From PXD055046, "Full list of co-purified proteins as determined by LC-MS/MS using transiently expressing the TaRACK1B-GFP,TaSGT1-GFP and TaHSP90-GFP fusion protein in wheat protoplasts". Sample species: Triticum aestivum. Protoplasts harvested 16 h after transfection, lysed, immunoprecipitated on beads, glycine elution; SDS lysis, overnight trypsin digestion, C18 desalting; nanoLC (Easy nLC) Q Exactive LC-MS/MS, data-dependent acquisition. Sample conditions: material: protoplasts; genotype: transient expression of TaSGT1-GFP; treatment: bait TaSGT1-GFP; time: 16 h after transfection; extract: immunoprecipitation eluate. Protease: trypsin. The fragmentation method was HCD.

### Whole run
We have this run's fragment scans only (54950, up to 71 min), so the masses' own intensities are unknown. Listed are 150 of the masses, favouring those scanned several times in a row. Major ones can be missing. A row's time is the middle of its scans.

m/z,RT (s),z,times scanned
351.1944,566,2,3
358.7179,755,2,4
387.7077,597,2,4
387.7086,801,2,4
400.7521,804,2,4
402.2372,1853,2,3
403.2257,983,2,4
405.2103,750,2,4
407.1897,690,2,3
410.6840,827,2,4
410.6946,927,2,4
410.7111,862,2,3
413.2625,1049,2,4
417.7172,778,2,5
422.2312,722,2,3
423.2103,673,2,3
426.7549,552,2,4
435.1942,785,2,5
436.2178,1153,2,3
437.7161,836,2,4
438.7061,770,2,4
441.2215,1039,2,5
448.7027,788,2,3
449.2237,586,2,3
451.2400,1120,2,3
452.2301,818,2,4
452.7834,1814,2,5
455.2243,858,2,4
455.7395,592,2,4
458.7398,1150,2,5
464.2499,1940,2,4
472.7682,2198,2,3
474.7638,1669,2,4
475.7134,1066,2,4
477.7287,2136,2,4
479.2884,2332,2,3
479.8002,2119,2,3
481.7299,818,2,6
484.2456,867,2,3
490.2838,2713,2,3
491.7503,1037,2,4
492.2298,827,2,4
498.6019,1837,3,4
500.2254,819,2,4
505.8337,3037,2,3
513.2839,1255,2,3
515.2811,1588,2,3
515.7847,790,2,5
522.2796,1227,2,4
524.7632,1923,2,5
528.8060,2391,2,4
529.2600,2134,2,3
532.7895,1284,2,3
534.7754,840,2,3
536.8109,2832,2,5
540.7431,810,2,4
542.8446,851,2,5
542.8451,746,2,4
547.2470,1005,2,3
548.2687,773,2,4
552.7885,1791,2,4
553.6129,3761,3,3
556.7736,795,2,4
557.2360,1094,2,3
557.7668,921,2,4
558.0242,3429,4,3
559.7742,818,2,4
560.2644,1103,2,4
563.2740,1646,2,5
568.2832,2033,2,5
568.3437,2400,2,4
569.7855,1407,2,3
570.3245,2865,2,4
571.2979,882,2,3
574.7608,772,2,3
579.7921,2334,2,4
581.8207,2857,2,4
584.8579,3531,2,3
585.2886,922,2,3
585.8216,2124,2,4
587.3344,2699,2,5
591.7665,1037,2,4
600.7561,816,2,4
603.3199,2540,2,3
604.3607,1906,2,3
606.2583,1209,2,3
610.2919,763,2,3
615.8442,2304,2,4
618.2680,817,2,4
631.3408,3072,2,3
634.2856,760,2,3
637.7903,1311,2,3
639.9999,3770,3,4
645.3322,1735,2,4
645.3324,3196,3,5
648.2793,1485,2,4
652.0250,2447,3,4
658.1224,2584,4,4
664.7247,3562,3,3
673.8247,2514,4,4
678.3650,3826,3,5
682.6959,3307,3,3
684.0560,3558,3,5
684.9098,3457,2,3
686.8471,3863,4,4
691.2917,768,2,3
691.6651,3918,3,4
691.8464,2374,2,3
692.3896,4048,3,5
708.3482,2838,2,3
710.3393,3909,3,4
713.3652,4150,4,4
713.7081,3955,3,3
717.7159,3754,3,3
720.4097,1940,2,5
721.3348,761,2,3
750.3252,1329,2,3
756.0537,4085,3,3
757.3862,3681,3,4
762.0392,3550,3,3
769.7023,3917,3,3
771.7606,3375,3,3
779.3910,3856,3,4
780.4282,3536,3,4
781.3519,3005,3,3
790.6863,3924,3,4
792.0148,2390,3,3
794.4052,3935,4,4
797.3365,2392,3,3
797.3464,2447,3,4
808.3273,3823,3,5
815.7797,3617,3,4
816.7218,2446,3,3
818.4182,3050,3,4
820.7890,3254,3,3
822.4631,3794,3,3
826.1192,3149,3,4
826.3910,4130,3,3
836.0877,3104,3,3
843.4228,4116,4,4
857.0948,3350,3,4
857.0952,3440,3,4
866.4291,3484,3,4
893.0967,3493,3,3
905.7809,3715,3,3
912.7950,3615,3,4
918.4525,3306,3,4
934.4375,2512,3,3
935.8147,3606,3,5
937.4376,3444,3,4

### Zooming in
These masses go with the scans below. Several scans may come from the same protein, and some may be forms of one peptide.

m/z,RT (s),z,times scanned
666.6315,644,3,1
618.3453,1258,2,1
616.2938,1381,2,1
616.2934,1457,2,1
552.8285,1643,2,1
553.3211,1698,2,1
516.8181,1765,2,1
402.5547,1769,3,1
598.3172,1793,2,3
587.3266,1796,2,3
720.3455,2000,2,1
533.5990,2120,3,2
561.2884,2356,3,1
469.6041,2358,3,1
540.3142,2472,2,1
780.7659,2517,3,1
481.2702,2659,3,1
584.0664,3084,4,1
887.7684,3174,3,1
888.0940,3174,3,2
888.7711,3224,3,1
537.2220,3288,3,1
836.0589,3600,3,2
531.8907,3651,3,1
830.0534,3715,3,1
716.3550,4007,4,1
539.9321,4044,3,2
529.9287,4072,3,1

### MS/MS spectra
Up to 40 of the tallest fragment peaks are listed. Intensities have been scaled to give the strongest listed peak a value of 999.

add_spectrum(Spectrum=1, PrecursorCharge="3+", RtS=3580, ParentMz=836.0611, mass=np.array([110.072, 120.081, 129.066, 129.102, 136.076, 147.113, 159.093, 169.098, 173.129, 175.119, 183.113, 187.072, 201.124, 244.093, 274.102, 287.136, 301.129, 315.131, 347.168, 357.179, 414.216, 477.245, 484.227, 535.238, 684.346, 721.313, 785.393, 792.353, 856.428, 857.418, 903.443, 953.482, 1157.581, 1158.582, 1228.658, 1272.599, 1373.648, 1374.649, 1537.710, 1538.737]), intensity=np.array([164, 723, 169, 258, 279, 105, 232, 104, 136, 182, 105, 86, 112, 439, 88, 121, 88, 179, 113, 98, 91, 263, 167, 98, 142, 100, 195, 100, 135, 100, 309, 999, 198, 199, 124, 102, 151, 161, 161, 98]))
Best hit: GADALENWLYTN(+0.98)GFPATSIHGDR, very high, 98%
Protein: RNA helicase (CFC21_080232, A0A9R1L2T1)
Peak labels:
y1 175.12
y3 347.17
y4 484.23
y6 684.35
y7 785.39
y8 856.43
y9 953.48
y9^2 477.25
y11 1157.58
y12 1272.60
y13 1373.65
b2 129.07
b3 244.09
b4 315.13
a4 287.14
PA internal 169.10
SI-CO internal 173.13
SI-H2O internal 183.11
AD internal 187.07
SI internal 201.12
TN(+0.98)G internal 274.10
NW internal 301.13
LEN internal 357.18
NWL internal 414.22
imm(H) 110.07
imm(F) 120.08
imm(Y) 136.08
imm(W) 159.09
y11 M+1 1158.58
y13 M+1 1374.65

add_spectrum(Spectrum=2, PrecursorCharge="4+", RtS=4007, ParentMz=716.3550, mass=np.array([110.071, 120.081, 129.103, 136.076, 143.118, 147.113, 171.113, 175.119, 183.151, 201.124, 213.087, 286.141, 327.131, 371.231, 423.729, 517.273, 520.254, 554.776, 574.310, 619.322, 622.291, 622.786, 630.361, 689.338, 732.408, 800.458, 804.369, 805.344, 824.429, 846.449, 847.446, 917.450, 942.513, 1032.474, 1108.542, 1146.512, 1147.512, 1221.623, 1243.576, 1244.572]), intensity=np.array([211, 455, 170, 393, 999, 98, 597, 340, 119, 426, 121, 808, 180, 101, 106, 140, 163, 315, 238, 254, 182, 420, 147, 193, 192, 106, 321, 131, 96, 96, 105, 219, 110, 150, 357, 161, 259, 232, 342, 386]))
Best hit: GLDIPDVAHVINFDLPNDIDDYVHR, high, 90%
Protein: RNA helicase (CFC21_080232, A0A9R1L2T1)
Peak labels:
y1 175.12
y4 574.31
y5 689.34
y6 804.37
y7 917.45
y8 1032.47
y9 1146.51
y10 1243.58
y10^2 622.29
b2 171.11
b3 286.14
a2 143.12
PD internal 213.09
PND internal 327.13
PDVAH internal 520.25
PDVAHV internal 619.32
imm(H) 110.07
imm(F) 120.08
imm(Y) 136.08
y10 M+1 1244.57

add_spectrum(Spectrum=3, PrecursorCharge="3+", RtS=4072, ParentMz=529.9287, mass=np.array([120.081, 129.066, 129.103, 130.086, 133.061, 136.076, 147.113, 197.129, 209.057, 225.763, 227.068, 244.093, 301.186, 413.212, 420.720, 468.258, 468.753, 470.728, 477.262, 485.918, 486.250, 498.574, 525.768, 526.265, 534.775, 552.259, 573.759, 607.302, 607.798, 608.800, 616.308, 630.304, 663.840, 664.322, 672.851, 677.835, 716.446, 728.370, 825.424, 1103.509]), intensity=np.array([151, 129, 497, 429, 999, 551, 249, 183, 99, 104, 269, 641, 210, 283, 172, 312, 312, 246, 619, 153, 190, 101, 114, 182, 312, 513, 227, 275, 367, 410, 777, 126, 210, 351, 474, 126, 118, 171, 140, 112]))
Best hit: unassigned

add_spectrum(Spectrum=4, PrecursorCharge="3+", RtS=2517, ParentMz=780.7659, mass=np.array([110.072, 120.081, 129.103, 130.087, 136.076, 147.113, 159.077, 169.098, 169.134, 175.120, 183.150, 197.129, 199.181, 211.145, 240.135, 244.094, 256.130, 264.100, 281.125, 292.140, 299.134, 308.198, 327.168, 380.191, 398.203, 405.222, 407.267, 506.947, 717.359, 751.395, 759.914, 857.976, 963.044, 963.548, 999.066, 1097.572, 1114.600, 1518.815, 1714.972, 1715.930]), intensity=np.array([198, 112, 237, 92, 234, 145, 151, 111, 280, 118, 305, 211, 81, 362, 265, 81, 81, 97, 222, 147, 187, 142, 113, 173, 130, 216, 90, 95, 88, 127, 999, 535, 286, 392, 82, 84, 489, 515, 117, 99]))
Best hit: GTVSAPLPVPGHIPRPPYVGSNK, high, 90%
Protein: Methionine aminopeptidase (CAMPLR22A2D_LOCUS4276, A0A9R1EXQ0)
Peak labels:
y1 147.11
y10 1114.60
y14 1518.82
y14^2 759.91
y16^2 857.98
y18^2 963.04
b2 159.08
y1-H2O 129.10
y1-NH3 130.09
y14-NH3^2 751.40
b3-H2O 240.14
b4-H2O 327.17
b5-H2O 398.20
AP internal 169.10
PV-CO internal 169.13
PL-CO internal 183.15
PV internal 197.13
PL internal 211.15
SAP internal 256.13
PGH internal 292.14
PLP internal 308.20
PLPV internal 407.27
imm(H) 110.07
imm(Y) 136.08
y18^2 M+1 963.55

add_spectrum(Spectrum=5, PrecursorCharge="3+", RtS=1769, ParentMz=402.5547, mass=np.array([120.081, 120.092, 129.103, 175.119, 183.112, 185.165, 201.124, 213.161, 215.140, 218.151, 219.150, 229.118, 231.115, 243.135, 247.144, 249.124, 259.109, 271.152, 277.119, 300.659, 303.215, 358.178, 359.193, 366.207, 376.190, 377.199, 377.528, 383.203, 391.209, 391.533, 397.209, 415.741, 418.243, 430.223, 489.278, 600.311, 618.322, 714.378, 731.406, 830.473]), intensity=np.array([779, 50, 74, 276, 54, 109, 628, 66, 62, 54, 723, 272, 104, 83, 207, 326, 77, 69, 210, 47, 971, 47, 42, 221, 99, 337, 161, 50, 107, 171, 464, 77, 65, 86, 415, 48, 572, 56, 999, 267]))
Best hit: VEFVLEADKR, very high, 99%
Protein: RNA helicase (CFC21_080232, A0A9R1L2T1)
Peak labels:
y1 175.12
y2 303.22
y3 418.24
y4 489.28
y5 618.32
y6 731.41
y6^2 366.21
y7 830.47
y7^2 415.74
b2 229.12
b3 376.19
y5-H2O 600.31
y5-H2O^2 300.66
y6-NH3 714.38
b3-H2O 358.18
a2 201.12
VL-CO internal 185.17
VL internal 213.16
LE-CO internal 215.14
FV-CO internal 219.15
LE internal 243.14
FV internal 247.14
EF-CO internal 249.12
EF-H2O internal 259.11
EF internal 277.12
imm(F) 120.08

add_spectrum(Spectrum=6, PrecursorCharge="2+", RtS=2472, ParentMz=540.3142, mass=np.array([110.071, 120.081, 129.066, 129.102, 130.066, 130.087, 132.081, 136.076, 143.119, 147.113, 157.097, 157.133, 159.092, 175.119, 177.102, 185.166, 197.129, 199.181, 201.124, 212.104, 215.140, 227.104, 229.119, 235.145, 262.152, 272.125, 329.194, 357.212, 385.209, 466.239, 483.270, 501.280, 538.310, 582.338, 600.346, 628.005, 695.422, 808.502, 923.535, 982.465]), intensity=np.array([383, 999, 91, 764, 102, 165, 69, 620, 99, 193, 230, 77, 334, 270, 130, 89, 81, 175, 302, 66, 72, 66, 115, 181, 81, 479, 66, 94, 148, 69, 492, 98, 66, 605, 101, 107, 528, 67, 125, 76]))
Best hit: unknown

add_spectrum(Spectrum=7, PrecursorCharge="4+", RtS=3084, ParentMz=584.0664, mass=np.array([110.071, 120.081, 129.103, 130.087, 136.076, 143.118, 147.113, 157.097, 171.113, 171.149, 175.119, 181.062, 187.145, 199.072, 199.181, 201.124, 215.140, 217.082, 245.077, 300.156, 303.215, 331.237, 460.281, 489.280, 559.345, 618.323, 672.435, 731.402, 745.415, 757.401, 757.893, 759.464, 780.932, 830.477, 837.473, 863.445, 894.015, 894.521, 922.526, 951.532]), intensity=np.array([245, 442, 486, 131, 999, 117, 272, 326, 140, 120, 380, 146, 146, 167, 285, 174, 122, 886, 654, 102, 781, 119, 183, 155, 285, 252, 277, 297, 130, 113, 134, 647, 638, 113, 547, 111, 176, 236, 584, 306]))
Relative to scan 5, this peptide measures about 1127.59 Da heavier. The peaks in common include scan 5's y1, y2, y4, y5, y6 and y7.
Best hit: VGSSTDLIAQRVEFVLEADKR, very high, 99%
Protein: RNA helicase (CFC21_080232, A0A9R1L2T1)
Peak labels:
y1 175.12
y2 303.22
y4 489.28
y5 618.32
y6 731.40
y7 830.48
y12^2 745.42
y13^2 780.93
y14^2 837.47
y15^2 894.02
y16^2 951.53
b2 157.10
a2 129.10
TD-H2O internal 199.07
TD internal 217.08
imm(F) 120.08
y15^2 M+1 894.52
Looks chimeric with: DEYSLVEALK [z=2] - y1 147.11, b2 245.08, y3 331.24, y4 460.28, y5 559.35, y6 672.44, y7 759.46, y8 922.53

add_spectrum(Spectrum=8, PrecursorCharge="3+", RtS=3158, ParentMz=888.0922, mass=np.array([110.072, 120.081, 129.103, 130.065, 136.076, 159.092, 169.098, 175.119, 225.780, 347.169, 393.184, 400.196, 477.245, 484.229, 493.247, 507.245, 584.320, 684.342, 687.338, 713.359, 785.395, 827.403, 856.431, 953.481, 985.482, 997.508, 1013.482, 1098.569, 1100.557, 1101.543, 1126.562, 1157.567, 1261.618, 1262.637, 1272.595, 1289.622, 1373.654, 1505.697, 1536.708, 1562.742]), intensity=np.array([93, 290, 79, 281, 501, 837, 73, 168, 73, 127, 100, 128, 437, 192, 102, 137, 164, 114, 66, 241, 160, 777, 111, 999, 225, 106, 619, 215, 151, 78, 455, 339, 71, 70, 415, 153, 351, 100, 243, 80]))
Relative to scan 1, the neutral mass is about 156.09 Da heavier. Shared peaks include that scan's y6, y7, y8, y9, y9^2, y11, y12 and y13. Shifted by that mass: scan 1's b3 to 400.20 (b4 here).
Best hit: RGADALENWLYTN(+0.98)GFPATSIHGDR, very high, 98%
Protein: RNA helicase (CFC21_080232, A0A9R1L2T1)
Peak labels:
y1 175.12
y3 347.17
y4 484.23
y6 684.34
y7 785.40
y8 856.43
y9 953.48
y9^2 477.25
y10 1100.56
y11 1157.57
y12 1272.60
y13 1373.65
y13^2 687.34
y14 1536.71
b4 400.20
b6 584.32
b7 713.36
b8 827.40
b9 1013.48
b9^2 507.25
b10 1126.56
b11 1289.62
b13 1505.70
b14 1562.74
a9 985.48
a10 1098.57
PA internal 169.10
imm(H) 110.07
imm(F) 120.08
imm(Y) 136.08
imm(W) 159.09

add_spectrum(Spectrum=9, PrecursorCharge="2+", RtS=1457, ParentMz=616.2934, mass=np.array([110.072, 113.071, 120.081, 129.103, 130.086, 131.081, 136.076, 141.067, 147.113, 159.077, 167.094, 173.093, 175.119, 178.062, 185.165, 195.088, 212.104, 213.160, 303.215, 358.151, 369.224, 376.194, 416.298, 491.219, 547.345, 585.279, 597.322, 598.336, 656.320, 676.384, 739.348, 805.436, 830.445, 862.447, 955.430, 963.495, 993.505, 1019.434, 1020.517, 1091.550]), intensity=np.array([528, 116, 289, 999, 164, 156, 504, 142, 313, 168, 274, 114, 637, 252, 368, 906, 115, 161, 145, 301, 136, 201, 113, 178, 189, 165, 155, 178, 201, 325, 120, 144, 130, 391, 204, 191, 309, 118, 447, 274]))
Best hit: IVEQM(+15.99)DMPPR, moderate, 65%; IVEQMDM(+15.99)PPR, very low, 20%
The fragments leave the site open.
Protein: RNA helicase (CFC21_080232, A0A9R1L2T1)
Peak labels under the best match:
y1 175.12
y3 369.22
y8 1019.43
b2 213.16
y8-CH4SO 955.43
a2 185.17

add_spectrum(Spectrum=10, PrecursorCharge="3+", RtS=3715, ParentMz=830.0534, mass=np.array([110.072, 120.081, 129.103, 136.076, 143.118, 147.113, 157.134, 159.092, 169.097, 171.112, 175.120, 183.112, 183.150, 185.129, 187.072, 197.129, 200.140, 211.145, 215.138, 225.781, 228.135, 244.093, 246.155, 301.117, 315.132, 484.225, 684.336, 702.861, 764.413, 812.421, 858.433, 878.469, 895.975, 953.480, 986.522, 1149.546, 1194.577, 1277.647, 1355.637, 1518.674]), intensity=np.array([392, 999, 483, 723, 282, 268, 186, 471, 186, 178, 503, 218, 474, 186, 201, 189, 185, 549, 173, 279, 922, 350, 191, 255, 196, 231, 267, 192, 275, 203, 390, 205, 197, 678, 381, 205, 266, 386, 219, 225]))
Best hit: GADALENWLYTN(-17.03)GFPATSIHGDR, very low, 35%; something unlisted, moderate, 65%
Protein: RNA helicase (CFC21_080232, A0A9R1L2T1), if the peptide is right
Peak labels:
y1 175.12
y4 484.23
y6 684.34
y9 953.48
y13 1355.64
y14 1518.67
b3 244.09
b4 315.13
imm(H) 110.07
imm(F) 120.08
imm(Y) 136.08
imm(W) 159.09

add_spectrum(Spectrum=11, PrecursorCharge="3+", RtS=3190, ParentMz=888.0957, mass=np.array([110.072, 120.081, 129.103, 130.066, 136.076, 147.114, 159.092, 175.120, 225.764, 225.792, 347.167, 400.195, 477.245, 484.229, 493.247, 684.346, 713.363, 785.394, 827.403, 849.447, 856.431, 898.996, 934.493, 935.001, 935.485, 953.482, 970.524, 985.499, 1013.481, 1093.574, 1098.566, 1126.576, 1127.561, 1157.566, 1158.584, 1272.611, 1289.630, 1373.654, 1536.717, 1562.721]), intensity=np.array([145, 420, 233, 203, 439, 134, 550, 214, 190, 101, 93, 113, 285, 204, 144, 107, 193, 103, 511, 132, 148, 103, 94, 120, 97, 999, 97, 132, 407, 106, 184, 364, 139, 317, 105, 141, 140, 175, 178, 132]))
The same precursor as scan 8. Shared peaks include scan 8's y7, y8, y9, y9^2, y11, y12, y13 and y14.
Best hit: RGADALENWLYTN(+0.98)GFPATSIHGDR, very high, 98%
Protein: RNA helicase (CFC21_080232, A0A9R1L2T1)
Peak labels:
y1 175.12
y3 347.17
y4 484.23
y6 684.35
y7 785.39
y8 856.43
y9 953.48
y9^2 477.25
y11 1157.57
y12 1272.61
y13 1373.65
y14 1536.72
b4 400.20
b7 713.36
b8 827.40
b9 1013.48
b10 1126.58
b11 1289.63
b14 1562.72
y9-H2O 935.49
a10 1098.57
imm(H) 110.07
imm(F) 120.08
imm(Y) 136.08
imm(W) 159.09

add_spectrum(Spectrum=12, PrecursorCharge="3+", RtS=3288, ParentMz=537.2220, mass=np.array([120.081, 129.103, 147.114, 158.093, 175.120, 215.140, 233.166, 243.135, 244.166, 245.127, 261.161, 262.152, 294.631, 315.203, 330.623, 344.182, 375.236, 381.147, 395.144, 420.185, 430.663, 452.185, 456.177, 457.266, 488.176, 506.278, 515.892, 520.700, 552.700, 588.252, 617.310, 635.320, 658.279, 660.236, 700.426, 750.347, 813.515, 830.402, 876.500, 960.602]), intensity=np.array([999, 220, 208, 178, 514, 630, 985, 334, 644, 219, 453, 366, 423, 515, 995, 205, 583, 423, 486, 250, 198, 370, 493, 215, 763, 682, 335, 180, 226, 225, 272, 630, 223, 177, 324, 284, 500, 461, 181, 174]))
Best hit: M(+15.99)FVLDEADEMLSR and a calcium ion in place of two protons (+37.947 Da), position not fixed by the fragments, high, 90%
Protein: Eukaryotic initiation factor 4A (P41378)
Peak labels:
y1 175.12
y2 262.15
y3 375.24
y4 506.28
y5 635.32
y6 750.35
y11^2 658.28
b5 660.24
y1-NH3 158.09
y2-NH3 245.13
y5-H2O 617.31
precursor-CH4SO^3 515.89
imm(F) 120.08

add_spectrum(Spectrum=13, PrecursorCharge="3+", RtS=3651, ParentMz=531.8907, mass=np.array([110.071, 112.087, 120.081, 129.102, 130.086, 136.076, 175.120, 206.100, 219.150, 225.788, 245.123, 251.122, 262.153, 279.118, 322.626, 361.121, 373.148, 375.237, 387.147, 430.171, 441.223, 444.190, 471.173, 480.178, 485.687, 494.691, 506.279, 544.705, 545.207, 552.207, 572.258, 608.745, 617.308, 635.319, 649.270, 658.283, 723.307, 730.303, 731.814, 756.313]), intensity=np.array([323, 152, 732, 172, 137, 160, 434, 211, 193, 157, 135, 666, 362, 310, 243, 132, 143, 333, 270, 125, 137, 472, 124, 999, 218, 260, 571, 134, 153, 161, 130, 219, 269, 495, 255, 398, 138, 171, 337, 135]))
Against scan 12, the neutral mass is about 15.99 Da lighter. Recurring here: scan 12's y1, y2, y3, y4, y5 and y11^2.
Best hit: MFVLDEADEMLSR with a calcium ion in place of two protons (+37.947 Da) (unlocalised), high, 90%
Protein: Eukaryotic initiation factor 4A (P41378)
Peak labels:
y1 175.12
y2 262.15
y3 375.24
y4 506.28
y5 635.32
y7^2 430.17
y8^2 494.69
y9^2 552.21
y10^2 608.75
y11^2 658.28
y12^2 731.81
b2 279.12
y2-NH3 245.12
y5-H2O 617.31
y8-H2O^2 485.69
y11-H2O^2 649.27
y12-NH3^2 723.31
a2 251.12
imm(R-NH3) 112.09
imm(F) 120.08

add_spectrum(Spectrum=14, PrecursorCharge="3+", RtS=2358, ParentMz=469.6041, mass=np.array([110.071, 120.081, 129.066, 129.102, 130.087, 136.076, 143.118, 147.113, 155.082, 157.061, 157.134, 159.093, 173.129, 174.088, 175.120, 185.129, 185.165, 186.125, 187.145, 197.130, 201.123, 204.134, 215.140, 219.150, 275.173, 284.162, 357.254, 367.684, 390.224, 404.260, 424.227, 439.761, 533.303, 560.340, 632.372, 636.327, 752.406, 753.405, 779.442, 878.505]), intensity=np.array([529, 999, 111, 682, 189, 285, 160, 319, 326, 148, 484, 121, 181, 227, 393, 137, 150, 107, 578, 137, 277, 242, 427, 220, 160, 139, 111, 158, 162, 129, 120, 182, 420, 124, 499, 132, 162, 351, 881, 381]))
Best hit: NSLTLVFVETKR, very high, 99%
Protein: RNA helicase (CFC21_080232, A0A9R1L2T1)
Peak labels:
y1 175.12
y3 404.26
y4 533.30
y5 632.37
y6 779.44
y6^2 390.22
y7 878.51
y7^2 439.76
a2 174.09
imm(F) 120.08

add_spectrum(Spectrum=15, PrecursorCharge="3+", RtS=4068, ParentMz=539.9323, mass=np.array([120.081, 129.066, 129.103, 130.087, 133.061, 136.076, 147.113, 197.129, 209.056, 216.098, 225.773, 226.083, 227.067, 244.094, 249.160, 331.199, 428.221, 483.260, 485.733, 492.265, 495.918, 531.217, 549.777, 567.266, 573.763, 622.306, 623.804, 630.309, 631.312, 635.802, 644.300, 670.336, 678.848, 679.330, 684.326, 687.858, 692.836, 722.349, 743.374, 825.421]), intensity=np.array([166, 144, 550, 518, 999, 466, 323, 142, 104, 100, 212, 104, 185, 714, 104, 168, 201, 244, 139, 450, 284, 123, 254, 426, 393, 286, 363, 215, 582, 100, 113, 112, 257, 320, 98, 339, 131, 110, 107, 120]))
Best hit: DQIYDIFQLLPSK and a calcium ion in place of two protons (+37.947 Da), position not fixed by the fragments, low, 40%; something unlisted, low, 60%
Protein: a variant or close relative of Eukaryotic initiation factor 4A (P41378), if the peptide is right
Peak labels:
y1 147.11
y3 331.20
y9^2 549.78
y10^2 631.31
y11^2 687.86
b2 244.09
y1-H2O 129.10
y1-NH3 130.09
y10-H2O^2 622.31
y11-H2O^2 678.85
y12-NH3^2 743.37
b2-H2O 226.08
b2-NH3 227.07
a2 216.10
imm(F) 120.08
imm(Y) 136.08

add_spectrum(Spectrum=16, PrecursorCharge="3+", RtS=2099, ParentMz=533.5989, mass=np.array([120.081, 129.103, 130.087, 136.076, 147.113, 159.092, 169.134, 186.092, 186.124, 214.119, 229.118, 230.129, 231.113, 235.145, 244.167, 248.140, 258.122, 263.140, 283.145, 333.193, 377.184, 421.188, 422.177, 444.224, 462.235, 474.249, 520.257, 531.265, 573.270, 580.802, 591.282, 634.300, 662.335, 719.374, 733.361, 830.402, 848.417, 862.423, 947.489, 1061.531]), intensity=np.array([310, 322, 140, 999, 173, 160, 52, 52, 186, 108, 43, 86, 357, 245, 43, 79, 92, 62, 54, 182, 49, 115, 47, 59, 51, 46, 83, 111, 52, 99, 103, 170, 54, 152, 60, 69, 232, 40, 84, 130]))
Best hit: QFYVNVEKEEWK, very high, 99%
Protein: Eukaryotic initiation factor 4A (P41378)
Peak labels:
y1 147.11
y2 333.19
y3 462.24
y4 591.28
y5 719.37
y6 848.42
y7 947.49
y7^2 474.25
y8 1061.53
y8^2 531.27
y9^2 580.80
y10^2 662.34
y1-H2O 129.10
y1-NH3 130.09
y3-H2O 444.22
y4-H2O 573.27
y6-H2O 830.40
b2-H2O 258.12
b3-H2O 421.19
b3-NH3 422.18
b4-H2O 520.26
b5-H2O 634.30
b6-H2O 733.36
a2 248.14
VN-CO internal 186.12
VN internal 214.12
VE internal 229.12
YV-CO internal 235.15
YV internal 263.14
YVN internal 377.18
imm(F) 120.08
imm(Y) 136.08
imm(W) 159.09

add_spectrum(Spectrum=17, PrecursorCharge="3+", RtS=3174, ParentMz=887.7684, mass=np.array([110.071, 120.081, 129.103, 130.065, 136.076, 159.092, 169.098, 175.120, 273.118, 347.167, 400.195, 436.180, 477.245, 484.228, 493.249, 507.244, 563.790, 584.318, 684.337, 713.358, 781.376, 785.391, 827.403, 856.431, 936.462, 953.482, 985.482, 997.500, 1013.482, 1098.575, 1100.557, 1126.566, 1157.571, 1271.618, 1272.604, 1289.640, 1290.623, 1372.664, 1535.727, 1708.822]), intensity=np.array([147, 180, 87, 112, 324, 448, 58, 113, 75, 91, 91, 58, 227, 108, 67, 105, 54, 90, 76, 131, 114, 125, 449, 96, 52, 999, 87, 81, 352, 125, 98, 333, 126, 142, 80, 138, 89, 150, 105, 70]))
Compared with scan 8, this peptide measures about 0.97 Da lighter. Shared peaks include that scan's y4, y6, y7, y8, y9, y9^2, y10 and y11. Shifted by that mass: scan 8's y12 to 1271.62, y13 to 1372.66, y14 to 1535.73.
Best hit: RGADALENWLYTNGFPATSIHGDR, very high, 99%
Protein: RNA helicase (CFC21_080232, A0A9R1L2T1)
Peak labels:
y1 175.12
y3 347.17
y4 484.23
y6 684.34
y7 785.39
y8 856.43
y9 953.48
y9^2 477.25
y10 1100.56
y11 1157.57
y12 1271.62
y13 1372.66
y14 1535.73
b4 400.20
b6 584.32
b7 713.36
b8 827.40
b9 1013.48
b9^2 507.24
b10 1126.57
b10^2 563.79
b11 1289.64
b14^2 781.38
b15 1708.82
y2-NH3 273.12
y9-NH3 936.46
b11-NH3 1272.60
a9 985.48
a10 1098.58
PA internal 169.10
imm(H) 110.07
imm(F) 120.08
imm(Y) 136.08
imm(W) 159.09

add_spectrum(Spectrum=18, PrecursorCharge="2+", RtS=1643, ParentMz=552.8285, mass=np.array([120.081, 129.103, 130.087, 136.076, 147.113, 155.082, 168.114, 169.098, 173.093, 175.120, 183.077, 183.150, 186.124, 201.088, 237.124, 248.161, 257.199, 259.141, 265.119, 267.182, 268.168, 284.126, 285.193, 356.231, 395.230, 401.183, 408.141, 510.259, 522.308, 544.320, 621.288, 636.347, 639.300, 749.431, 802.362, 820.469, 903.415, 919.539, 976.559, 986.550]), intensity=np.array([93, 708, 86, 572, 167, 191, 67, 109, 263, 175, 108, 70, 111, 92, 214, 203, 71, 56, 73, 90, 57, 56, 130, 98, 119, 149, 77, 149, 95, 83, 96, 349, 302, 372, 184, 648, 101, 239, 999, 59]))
Best hit: KGVAINFVTR, very high, 99%
Protein: Eukaryotic initiation factor 4A (P41378)
Peak labels:
y1 175.12
y4 522.31
y5 636.35
y6 749.43
y7 820.47
y8 919.54
y9 976.56
b2 186.12
b3 285.19
b4 356.23
y2-NH3 259.14
b2-H2O 168.11
b2-NH3 169.10
b3-H2O 267.18
b3-NH3 268.17
a3 257.20
precursor-NH3^2 544.32
imm(F) 120.08
Looks chimeric with: EATYEDFTK [z=2] - y1 147.11, b2 201.09, y2 248.16, y3 395.23, y4 510.26, y5 639.30, y6 802.36, y7 903.42

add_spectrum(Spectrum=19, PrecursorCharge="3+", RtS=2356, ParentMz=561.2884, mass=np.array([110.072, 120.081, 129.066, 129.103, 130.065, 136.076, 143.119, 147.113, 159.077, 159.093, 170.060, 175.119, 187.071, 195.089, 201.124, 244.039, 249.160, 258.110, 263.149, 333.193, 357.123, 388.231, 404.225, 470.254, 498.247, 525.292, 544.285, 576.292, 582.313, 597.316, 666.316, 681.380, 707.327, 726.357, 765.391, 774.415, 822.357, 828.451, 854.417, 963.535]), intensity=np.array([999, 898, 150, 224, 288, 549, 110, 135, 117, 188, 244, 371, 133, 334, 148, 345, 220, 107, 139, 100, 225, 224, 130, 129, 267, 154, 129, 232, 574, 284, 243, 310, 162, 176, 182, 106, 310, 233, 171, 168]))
Best hit: HGFGVVEQFVGHGVGR, very high, 99%
Protein: Methionine aminopeptidase (CAMPLR22A2D_LOCUS4276, A0A9R1EXQ0)
Peak labels:
y1 175.12
y4 388.23
y5 525.29
y5^2 263.15
y6 582.31
y7 681.38
y8 828.45
b2 195.09
b5 498.25
b6 597.32
b7 726.36
b8 854.42
a5 470.25
EQ internal 258.11
imm(H) 110.07
imm(F) 120.08

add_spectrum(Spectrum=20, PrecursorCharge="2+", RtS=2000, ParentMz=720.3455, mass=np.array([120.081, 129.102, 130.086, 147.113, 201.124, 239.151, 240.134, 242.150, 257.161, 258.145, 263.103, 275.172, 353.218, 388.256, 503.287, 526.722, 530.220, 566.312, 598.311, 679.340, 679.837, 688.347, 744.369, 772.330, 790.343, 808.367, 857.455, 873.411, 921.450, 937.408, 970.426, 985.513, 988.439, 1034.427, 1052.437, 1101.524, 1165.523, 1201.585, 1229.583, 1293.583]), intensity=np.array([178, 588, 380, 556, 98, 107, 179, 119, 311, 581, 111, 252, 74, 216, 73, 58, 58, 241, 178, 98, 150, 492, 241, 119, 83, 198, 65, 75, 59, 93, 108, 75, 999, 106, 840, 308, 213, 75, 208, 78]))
Best hit: EDERM(+15.99)LFDIQK, very high, 99%
Protein: Eukaryotic initiation factor 4A (P41378)
Peak labels:
y1 147.11
y2 275.17
y3 388.26
y4 503.29
y9^2 598.31
b4 530.22
b6 790.34
b7 937.41
b8 1052.44
b8^2 526.72
b9 1165.52
b10 1293.58
y1-H2O 129.10
y1-NH3 130.09
y2-H2O 257.16
y2-NH3 258.15
y9-CH4SO^2 566.31
b6-H2O 772.33
b7-CH4SO 873.41
b8-CH4SO 988.44
b8-H2O 1034.43
b9-CH4SO 1101.52
b10-CH4SO 1229.58
precursor-CH4SO^2 688.35
IQ internal 242.15
FD internal 263.10
imm(F) 120.08

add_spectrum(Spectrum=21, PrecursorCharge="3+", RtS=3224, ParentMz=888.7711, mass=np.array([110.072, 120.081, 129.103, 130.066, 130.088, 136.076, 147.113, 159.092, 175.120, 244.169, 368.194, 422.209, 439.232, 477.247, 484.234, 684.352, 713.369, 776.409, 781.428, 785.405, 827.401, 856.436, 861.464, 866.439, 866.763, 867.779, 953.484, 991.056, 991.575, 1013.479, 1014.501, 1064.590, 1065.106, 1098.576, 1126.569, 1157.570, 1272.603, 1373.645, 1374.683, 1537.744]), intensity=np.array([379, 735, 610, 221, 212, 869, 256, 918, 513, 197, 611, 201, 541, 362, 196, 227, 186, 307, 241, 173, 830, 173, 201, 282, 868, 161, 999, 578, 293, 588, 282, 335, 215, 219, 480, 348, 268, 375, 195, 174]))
Best hit: RGADALENWLYTN(+0.98)GFPATSIHGDR with an M+2 precursor, moderate, 65%; RGADALENWLYTNGFPATSIHGDR with an M+3 precursor, very low, 25%
Either deamidation, or the instrument picked a heavier isotope.
Protein: RNA helicase (CFC21_080232, A0A9R1L2T1)
Peak labels under the best match:
y1 175.12
y4 484.23
y6 684.35
y7 785.41
y8 856.44
y9 953.48
y9^2 477.25
y11 1157.57
y12 1272.60
y13 1373.65
b7 713.37
b8 827.40
b9 1013.48
b10 1126.57
a10 1098.58
TSIH internal 439.23
imm(H) 110.07
imm(F) 120.08
imm(Y) 136.08
imm(W) 159.09

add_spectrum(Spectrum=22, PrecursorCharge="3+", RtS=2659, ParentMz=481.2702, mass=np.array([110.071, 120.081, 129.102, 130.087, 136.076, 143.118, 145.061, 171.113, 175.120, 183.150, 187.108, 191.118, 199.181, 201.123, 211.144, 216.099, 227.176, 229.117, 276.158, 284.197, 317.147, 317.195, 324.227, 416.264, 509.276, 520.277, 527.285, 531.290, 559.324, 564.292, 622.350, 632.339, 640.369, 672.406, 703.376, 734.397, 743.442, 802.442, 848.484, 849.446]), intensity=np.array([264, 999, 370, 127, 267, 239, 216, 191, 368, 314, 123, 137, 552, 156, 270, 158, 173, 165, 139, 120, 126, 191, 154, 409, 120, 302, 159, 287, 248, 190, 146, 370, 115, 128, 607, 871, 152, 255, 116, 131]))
Best hit: SGATPILVATDVAAR, very high, 99%
Protein: RNA helicase (CFC21_080232, A0A9R1L2T1)
Peak labels:
y1 175.12
y3 317.20
y4 416.26
y5 531.29
y6 632.34
y7 703.38
y8 802.44
b2 145.06
b3 216.10
b4 317.15
b6 527.29
b7 640.37
b6-H2O 509.28
LVA internal 284.20
PIL internal 324.23

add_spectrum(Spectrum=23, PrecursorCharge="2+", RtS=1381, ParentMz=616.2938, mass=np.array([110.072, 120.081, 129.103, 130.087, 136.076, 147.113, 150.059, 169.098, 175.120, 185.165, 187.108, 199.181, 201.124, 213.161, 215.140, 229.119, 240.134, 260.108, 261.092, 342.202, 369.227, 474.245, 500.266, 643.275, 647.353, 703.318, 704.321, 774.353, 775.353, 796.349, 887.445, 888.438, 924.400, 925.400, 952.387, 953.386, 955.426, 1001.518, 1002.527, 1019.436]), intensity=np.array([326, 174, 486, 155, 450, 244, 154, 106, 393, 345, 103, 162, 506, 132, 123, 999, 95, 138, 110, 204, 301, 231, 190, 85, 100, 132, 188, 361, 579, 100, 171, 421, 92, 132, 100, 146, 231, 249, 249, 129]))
Best hit: IVEQM(+15.99)DMPPR, very high, 98%
Protein: RNA helicase (CFC21_080232, A0A9R1L2T1)
Peak labels:
y1 175.12
y3 369.23
y4 500.27
y8 1019.44
b2 213.16
b3 342.20
a2 185.17

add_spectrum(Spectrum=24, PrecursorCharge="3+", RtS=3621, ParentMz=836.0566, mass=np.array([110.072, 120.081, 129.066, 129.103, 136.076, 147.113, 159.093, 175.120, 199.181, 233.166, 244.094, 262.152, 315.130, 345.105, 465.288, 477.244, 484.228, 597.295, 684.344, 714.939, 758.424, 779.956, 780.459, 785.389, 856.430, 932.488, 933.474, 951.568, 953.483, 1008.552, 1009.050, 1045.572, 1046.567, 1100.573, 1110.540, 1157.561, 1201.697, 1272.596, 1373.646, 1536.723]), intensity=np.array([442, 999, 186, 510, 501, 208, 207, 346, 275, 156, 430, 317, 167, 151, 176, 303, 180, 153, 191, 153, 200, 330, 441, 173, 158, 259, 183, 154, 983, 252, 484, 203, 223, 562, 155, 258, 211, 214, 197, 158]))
The same precursor as scan 1. Shared peaks include scan 1's y6, y7, y8, y9, y9^2, y11, y12 and y13.
Best hit: GADALENWLYTN(+0.98)GFPATSIHGDR, very high, 98%
Protein: RNA helicase (CFC21_080232, A0A9R1L2T1)
Peak labels:
y1 175.12
y4 484.23
y6 684.34
y7 785.39
y8 856.43
y9 953.48
y9^2 477.24
y11 1157.56
y12 1272.60
y13 1373.65
y14 1536.72
b2 129.07
b3 244.09
b4 315.13
imm(H) 110.07
imm(F) 120.08
imm(Y) 136.08
imm(W) 159.09

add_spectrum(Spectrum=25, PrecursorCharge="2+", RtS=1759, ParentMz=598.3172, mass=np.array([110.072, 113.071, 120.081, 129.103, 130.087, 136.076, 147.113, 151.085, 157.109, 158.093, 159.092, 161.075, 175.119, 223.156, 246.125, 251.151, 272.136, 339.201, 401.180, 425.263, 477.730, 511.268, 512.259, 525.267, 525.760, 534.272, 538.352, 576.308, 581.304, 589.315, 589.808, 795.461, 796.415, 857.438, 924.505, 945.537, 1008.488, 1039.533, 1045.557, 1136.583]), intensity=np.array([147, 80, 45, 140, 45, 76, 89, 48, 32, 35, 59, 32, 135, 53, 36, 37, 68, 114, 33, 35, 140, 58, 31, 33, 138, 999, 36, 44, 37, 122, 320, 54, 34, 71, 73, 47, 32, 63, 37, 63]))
Best hit: unidentified

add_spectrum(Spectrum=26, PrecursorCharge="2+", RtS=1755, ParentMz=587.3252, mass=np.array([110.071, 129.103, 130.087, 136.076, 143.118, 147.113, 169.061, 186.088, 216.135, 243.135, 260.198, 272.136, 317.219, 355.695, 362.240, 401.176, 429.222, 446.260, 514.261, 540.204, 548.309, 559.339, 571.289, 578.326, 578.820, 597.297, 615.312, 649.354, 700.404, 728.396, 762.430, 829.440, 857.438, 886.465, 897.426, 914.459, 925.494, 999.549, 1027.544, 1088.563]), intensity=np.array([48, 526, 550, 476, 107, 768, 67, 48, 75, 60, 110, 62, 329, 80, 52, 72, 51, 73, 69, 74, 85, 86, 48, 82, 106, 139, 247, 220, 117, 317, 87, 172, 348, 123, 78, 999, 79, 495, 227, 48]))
Best hit: RDELTLEGIK, very high, 99%
Protein: Eukaryotic initiation factor 4A (P41378)
Peak labels:
y1 147.11
y2 260.20
y3 317.22
y4 446.26
b2 272.14
b3 401.18
b4 514.26
b5 615.31
b6 728.40
b7 857.44
b7^2 429.22
b8 914.46
b9 1027.54
y1-H2O 129.10
y1-NH3 130.09
b5-H2O 597.30
b6-H2O^2 355.70
b8-NH3 897.43
a6 700.40
a7 829.44
a8 886.47
a9 999.55
precursor-H2O^2 578.33
precursor-NH3^2 578.82
EL internal 243.14

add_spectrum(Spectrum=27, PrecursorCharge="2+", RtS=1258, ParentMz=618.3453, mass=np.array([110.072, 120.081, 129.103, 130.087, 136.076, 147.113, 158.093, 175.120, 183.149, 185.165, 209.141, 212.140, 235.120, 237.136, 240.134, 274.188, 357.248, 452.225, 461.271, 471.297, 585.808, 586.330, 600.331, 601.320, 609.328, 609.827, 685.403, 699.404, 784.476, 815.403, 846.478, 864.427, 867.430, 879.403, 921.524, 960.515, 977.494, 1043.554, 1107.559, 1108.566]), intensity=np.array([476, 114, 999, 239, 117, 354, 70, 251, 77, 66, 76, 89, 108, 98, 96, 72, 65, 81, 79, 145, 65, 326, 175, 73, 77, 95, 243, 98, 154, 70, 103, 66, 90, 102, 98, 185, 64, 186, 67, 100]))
Best hit: ASGVHVVVGTPGR, high, 90%
Protein: Eukaryotic initiation factor 4A (P41378)
Peak labels:
y1 175.12
y6 586.33
y7 685.40
y8 784.48
y9 921.52
y9^2 461.27
b5 452.23
y1-NH3 158.09
b12-H2O 1043.55
precursor-NH3^2 609.83
imm(H) 110.07

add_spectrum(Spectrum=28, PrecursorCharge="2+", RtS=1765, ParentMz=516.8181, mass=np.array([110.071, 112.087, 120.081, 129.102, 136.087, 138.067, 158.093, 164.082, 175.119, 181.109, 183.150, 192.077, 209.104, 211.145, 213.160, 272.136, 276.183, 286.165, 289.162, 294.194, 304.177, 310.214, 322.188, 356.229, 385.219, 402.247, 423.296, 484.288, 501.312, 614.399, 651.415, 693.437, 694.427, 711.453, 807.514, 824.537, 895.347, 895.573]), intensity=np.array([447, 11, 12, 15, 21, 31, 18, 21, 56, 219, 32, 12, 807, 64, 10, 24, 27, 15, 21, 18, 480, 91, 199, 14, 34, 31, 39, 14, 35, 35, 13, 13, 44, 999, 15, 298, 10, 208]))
Best hit: HAIPIVIGGR, very high, 99%
Protein: RNA helicase (CFC21_080232, A0A9R1L2T1)
Peak labels:
y1 175.12
y3 289.16
y4 402.25
y5 501.31
y6 614.40
y7 711.45
y7^2 356.23
y8 824.54
y9 895.57
b2 209.10
b3 322.19
y1-NH3 158.09
y3-NH3 272.14
y4-NH3 385.22
y5-NH3 484.29
y7-NH3 694.43
y8-NH3 807.51
b3-H2O 304.18
a2 181.11
a3 294.19
IP-CO internal 183.15
IP internal 211.15
IV internal 213.16
PIV internal 310.21
IPIV internal 423.30
imm(H) 110.07
imm(R-NH3) 112.09

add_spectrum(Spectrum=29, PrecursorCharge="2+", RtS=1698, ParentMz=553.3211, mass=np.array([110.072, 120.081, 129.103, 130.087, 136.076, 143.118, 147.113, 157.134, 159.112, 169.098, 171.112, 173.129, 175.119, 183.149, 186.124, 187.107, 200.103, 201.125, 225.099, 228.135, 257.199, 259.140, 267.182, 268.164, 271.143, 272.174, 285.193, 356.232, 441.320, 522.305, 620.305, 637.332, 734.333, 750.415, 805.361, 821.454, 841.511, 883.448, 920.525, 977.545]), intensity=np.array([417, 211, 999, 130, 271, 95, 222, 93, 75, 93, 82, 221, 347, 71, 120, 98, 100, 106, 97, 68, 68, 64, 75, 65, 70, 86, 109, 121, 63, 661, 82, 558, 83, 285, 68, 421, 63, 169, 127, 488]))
Compared with scan 18, this peptide measures about 0.99 Da heavier. Recurring here: scan 18's b2, b3, b4, y1 and y4. Shifted by that mass: that scan's y5 to 637.33, y6 to 750.42, y7 to 821.45, y8 to 920.53, y9 to 977.55.
Best hit: KGVAIN(+0.98)FVTR, very high, 99%
Protein: Eukaryotic initiation factor 4A (P41378)
Peak labels:
y1 175.12
y4 522.31
y5 637.33
y6 750.42
y7 821.45
y8 920.53
y9 977.55
b2 186.12
b3 285.19
b4 356.23
y2-NH3 259.14
y5-NH3 620.31
b2-NH3 169.10
b3-H2O 267.18
b3-NH3 268.16
a3 257.20
VA-CO internal 143.12
VA internal 171.11
VT-CO internal 173.13
VT internal 201.13
GVA internal 228.14
imm(F) 120.08

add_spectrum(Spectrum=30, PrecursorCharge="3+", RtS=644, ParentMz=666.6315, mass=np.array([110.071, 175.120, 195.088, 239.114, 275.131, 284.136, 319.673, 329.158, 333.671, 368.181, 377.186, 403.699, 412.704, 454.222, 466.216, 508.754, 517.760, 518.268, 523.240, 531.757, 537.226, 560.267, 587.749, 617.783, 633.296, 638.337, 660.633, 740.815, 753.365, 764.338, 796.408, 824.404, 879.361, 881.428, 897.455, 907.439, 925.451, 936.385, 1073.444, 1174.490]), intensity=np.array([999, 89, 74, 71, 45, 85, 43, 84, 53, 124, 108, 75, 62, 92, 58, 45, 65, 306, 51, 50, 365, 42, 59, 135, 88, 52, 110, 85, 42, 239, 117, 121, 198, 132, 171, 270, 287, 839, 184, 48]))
Best hit: GRDHTVSATHGDMDQNTR, very high, 99%
Protein: Eukaryotic initiation factor 4A (P41378)
Peak labels:
y1 175.12
y4 518.27
y5 633.30
y6 764.34
y7 879.36
y8 936.39
y9 1073.44
y9^2 537.23
y10 1174.49
y10^2 587.75
b3 329.16
b4 466.22
b5^2 284.14
b6^2 333.67
b7 753.37
b7^2 377.19
b8 824.40
b8^2 412.70
b9 925.45
b10^2 531.76
b11^2 560.27
b12^2 617.78
b14^2 740.82
b5-H2O^2 275.13
b7-H2O^2 368.18
b8-H2O^2 403.70
b9-H2O 907.44
b9-H2O^2 454.22
b10-NH3^2 523.24
a8 796.41
a9 897.46
precursor-H2O^3 660.63
HG internal 195.09
HT internal 239.11
imm(H) 110.07

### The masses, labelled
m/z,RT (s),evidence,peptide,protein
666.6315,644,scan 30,GRDHTVSATHGDMDQNTR,Eukaryotic initiation factor 4A (P41378)
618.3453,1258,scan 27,ASGVHVVVGTPGR,Eukaryotic initiation factor 4A (P41378)
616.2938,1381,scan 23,IVEQM(+15.99)DMPPR,RNA helicase (A0A9R1L2T1)
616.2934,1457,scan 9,IVEQM(+15.99)DMPPR (site uncertain),RNA helicase (A0A9R1L2T1)
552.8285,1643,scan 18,KGVAINFVTR,Eukaryotic initiation factor 4A (P41378)
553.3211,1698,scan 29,KGVAIN(+0.98)FVTR,Eukaryotic initiation factor 4A (P41378)
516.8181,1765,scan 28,HAIPIVIGGR,RNA helicase (A0A9R1L2T1)
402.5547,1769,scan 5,VEFVLEADKR,RNA helicase (A0A9R1L2T1)
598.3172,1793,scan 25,no label,-
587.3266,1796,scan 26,RDELTLEGIK,Eukaryotic initiation factor 4A (P41378)
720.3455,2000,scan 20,EDERM(+15.99)LFDIQK,Eukaryotic initiation factor 4A (P41378)
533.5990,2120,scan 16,QFYVNVEKEEWK,Eukaryotic initiation factor 4A (P41378)
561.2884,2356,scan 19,HGFGVVEQFVGHGVGR,Methionine aminopeptidase (A0A9R1EXQ0)
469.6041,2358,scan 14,NSLTLVFVETKR,RNA helicase (A0A9R1L2T1)
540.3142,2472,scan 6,no label,-
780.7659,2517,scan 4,GTVSAPLPVPGHIPRPPYVGSNK,Methionine aminopeptidase (A0A9R1EXQ0)
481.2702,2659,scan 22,SGATPILVATDVAAR,RNA helicase (A0A9R1L2T1)
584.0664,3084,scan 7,VGSSTDLIAQRVEFVLEADKR,RNA helicase (A0A9R1L2T1)
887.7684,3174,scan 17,RGADALENWLYTNGFPATSIHGDR,RNA helicase (A0A9R1L2T1)
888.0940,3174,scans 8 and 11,RGADALENWLYTN(+0.98)GFPATSIHGDR,RNA helicase (A0A9R1L2T1)
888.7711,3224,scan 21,RGADALENWLYTN(+0.98)GFPATSIHGDR with an M+2 precursor (uncertain),RNA helicase (A0A9R1L2T1)
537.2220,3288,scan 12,"M(+15.99)FVLDEADEMLSR plus a calcium ion in place of two protons (+37.947 Da), site not determined",Eukaryotic initiation factor 4A (P41378)
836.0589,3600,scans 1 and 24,GADALENWLYTN(+0.98)GFPATSIHGDR,RNA helicase (A0A9R1L2T1)
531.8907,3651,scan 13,"MFVLDEADEMLSR plus a calcium ion in place of two protons (+37.947 Da), site not determined",Eukaryotic initiation factor 4A (P41378)
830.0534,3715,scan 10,GADALENWLYTN(-17.03)GFPATSIHGDR (only a guess),"RNA helicase (A0A9R1L2T1), if the peptide is right"
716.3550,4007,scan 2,GLDIPDVAHVINFDLPNDIDDYVHR,RNA helicase (A0A9R1L2T1)
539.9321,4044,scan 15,"DQIYDIFQLLPSK plus a calcium ion in place of two protons (+37.947 Da), site not determined (only a guess)","a variant or close relative of Eukaryotic initiation factor 4A (P41378), if the peptide is right"
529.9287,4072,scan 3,no label,-

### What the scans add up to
- Scans 1, 2, 5, 7, 8, 9, 11, 14, 17, 21, 22, 23, 24 and 28: 9 peptides of RNA helicase (CFC21_080232, A0A9R1L2T1). These scans cover residues 206-215, 352-361, 396-416, 435-469 and 483-522 of its 636 residues. Scan 10 may belong here too.
- Scans 4 and 19: 2 peptides of Methionine aminopeptidase (CAMPLR22A2D_LOCUS4276, A0A9R1EXQ0). These scans cover residues 65-87 and 250-265 of its 342 residues.
- Scans 12, 13, 16, 18, 20, 26, 27, 29 and 30: 7 peptides of Eukaryotic initiation factor 4A (P41378). These scans cover residues 157-169, 186-198, 246-267, 302-319 and 377-397 of its 414 residues. Scan 15 may belong here too.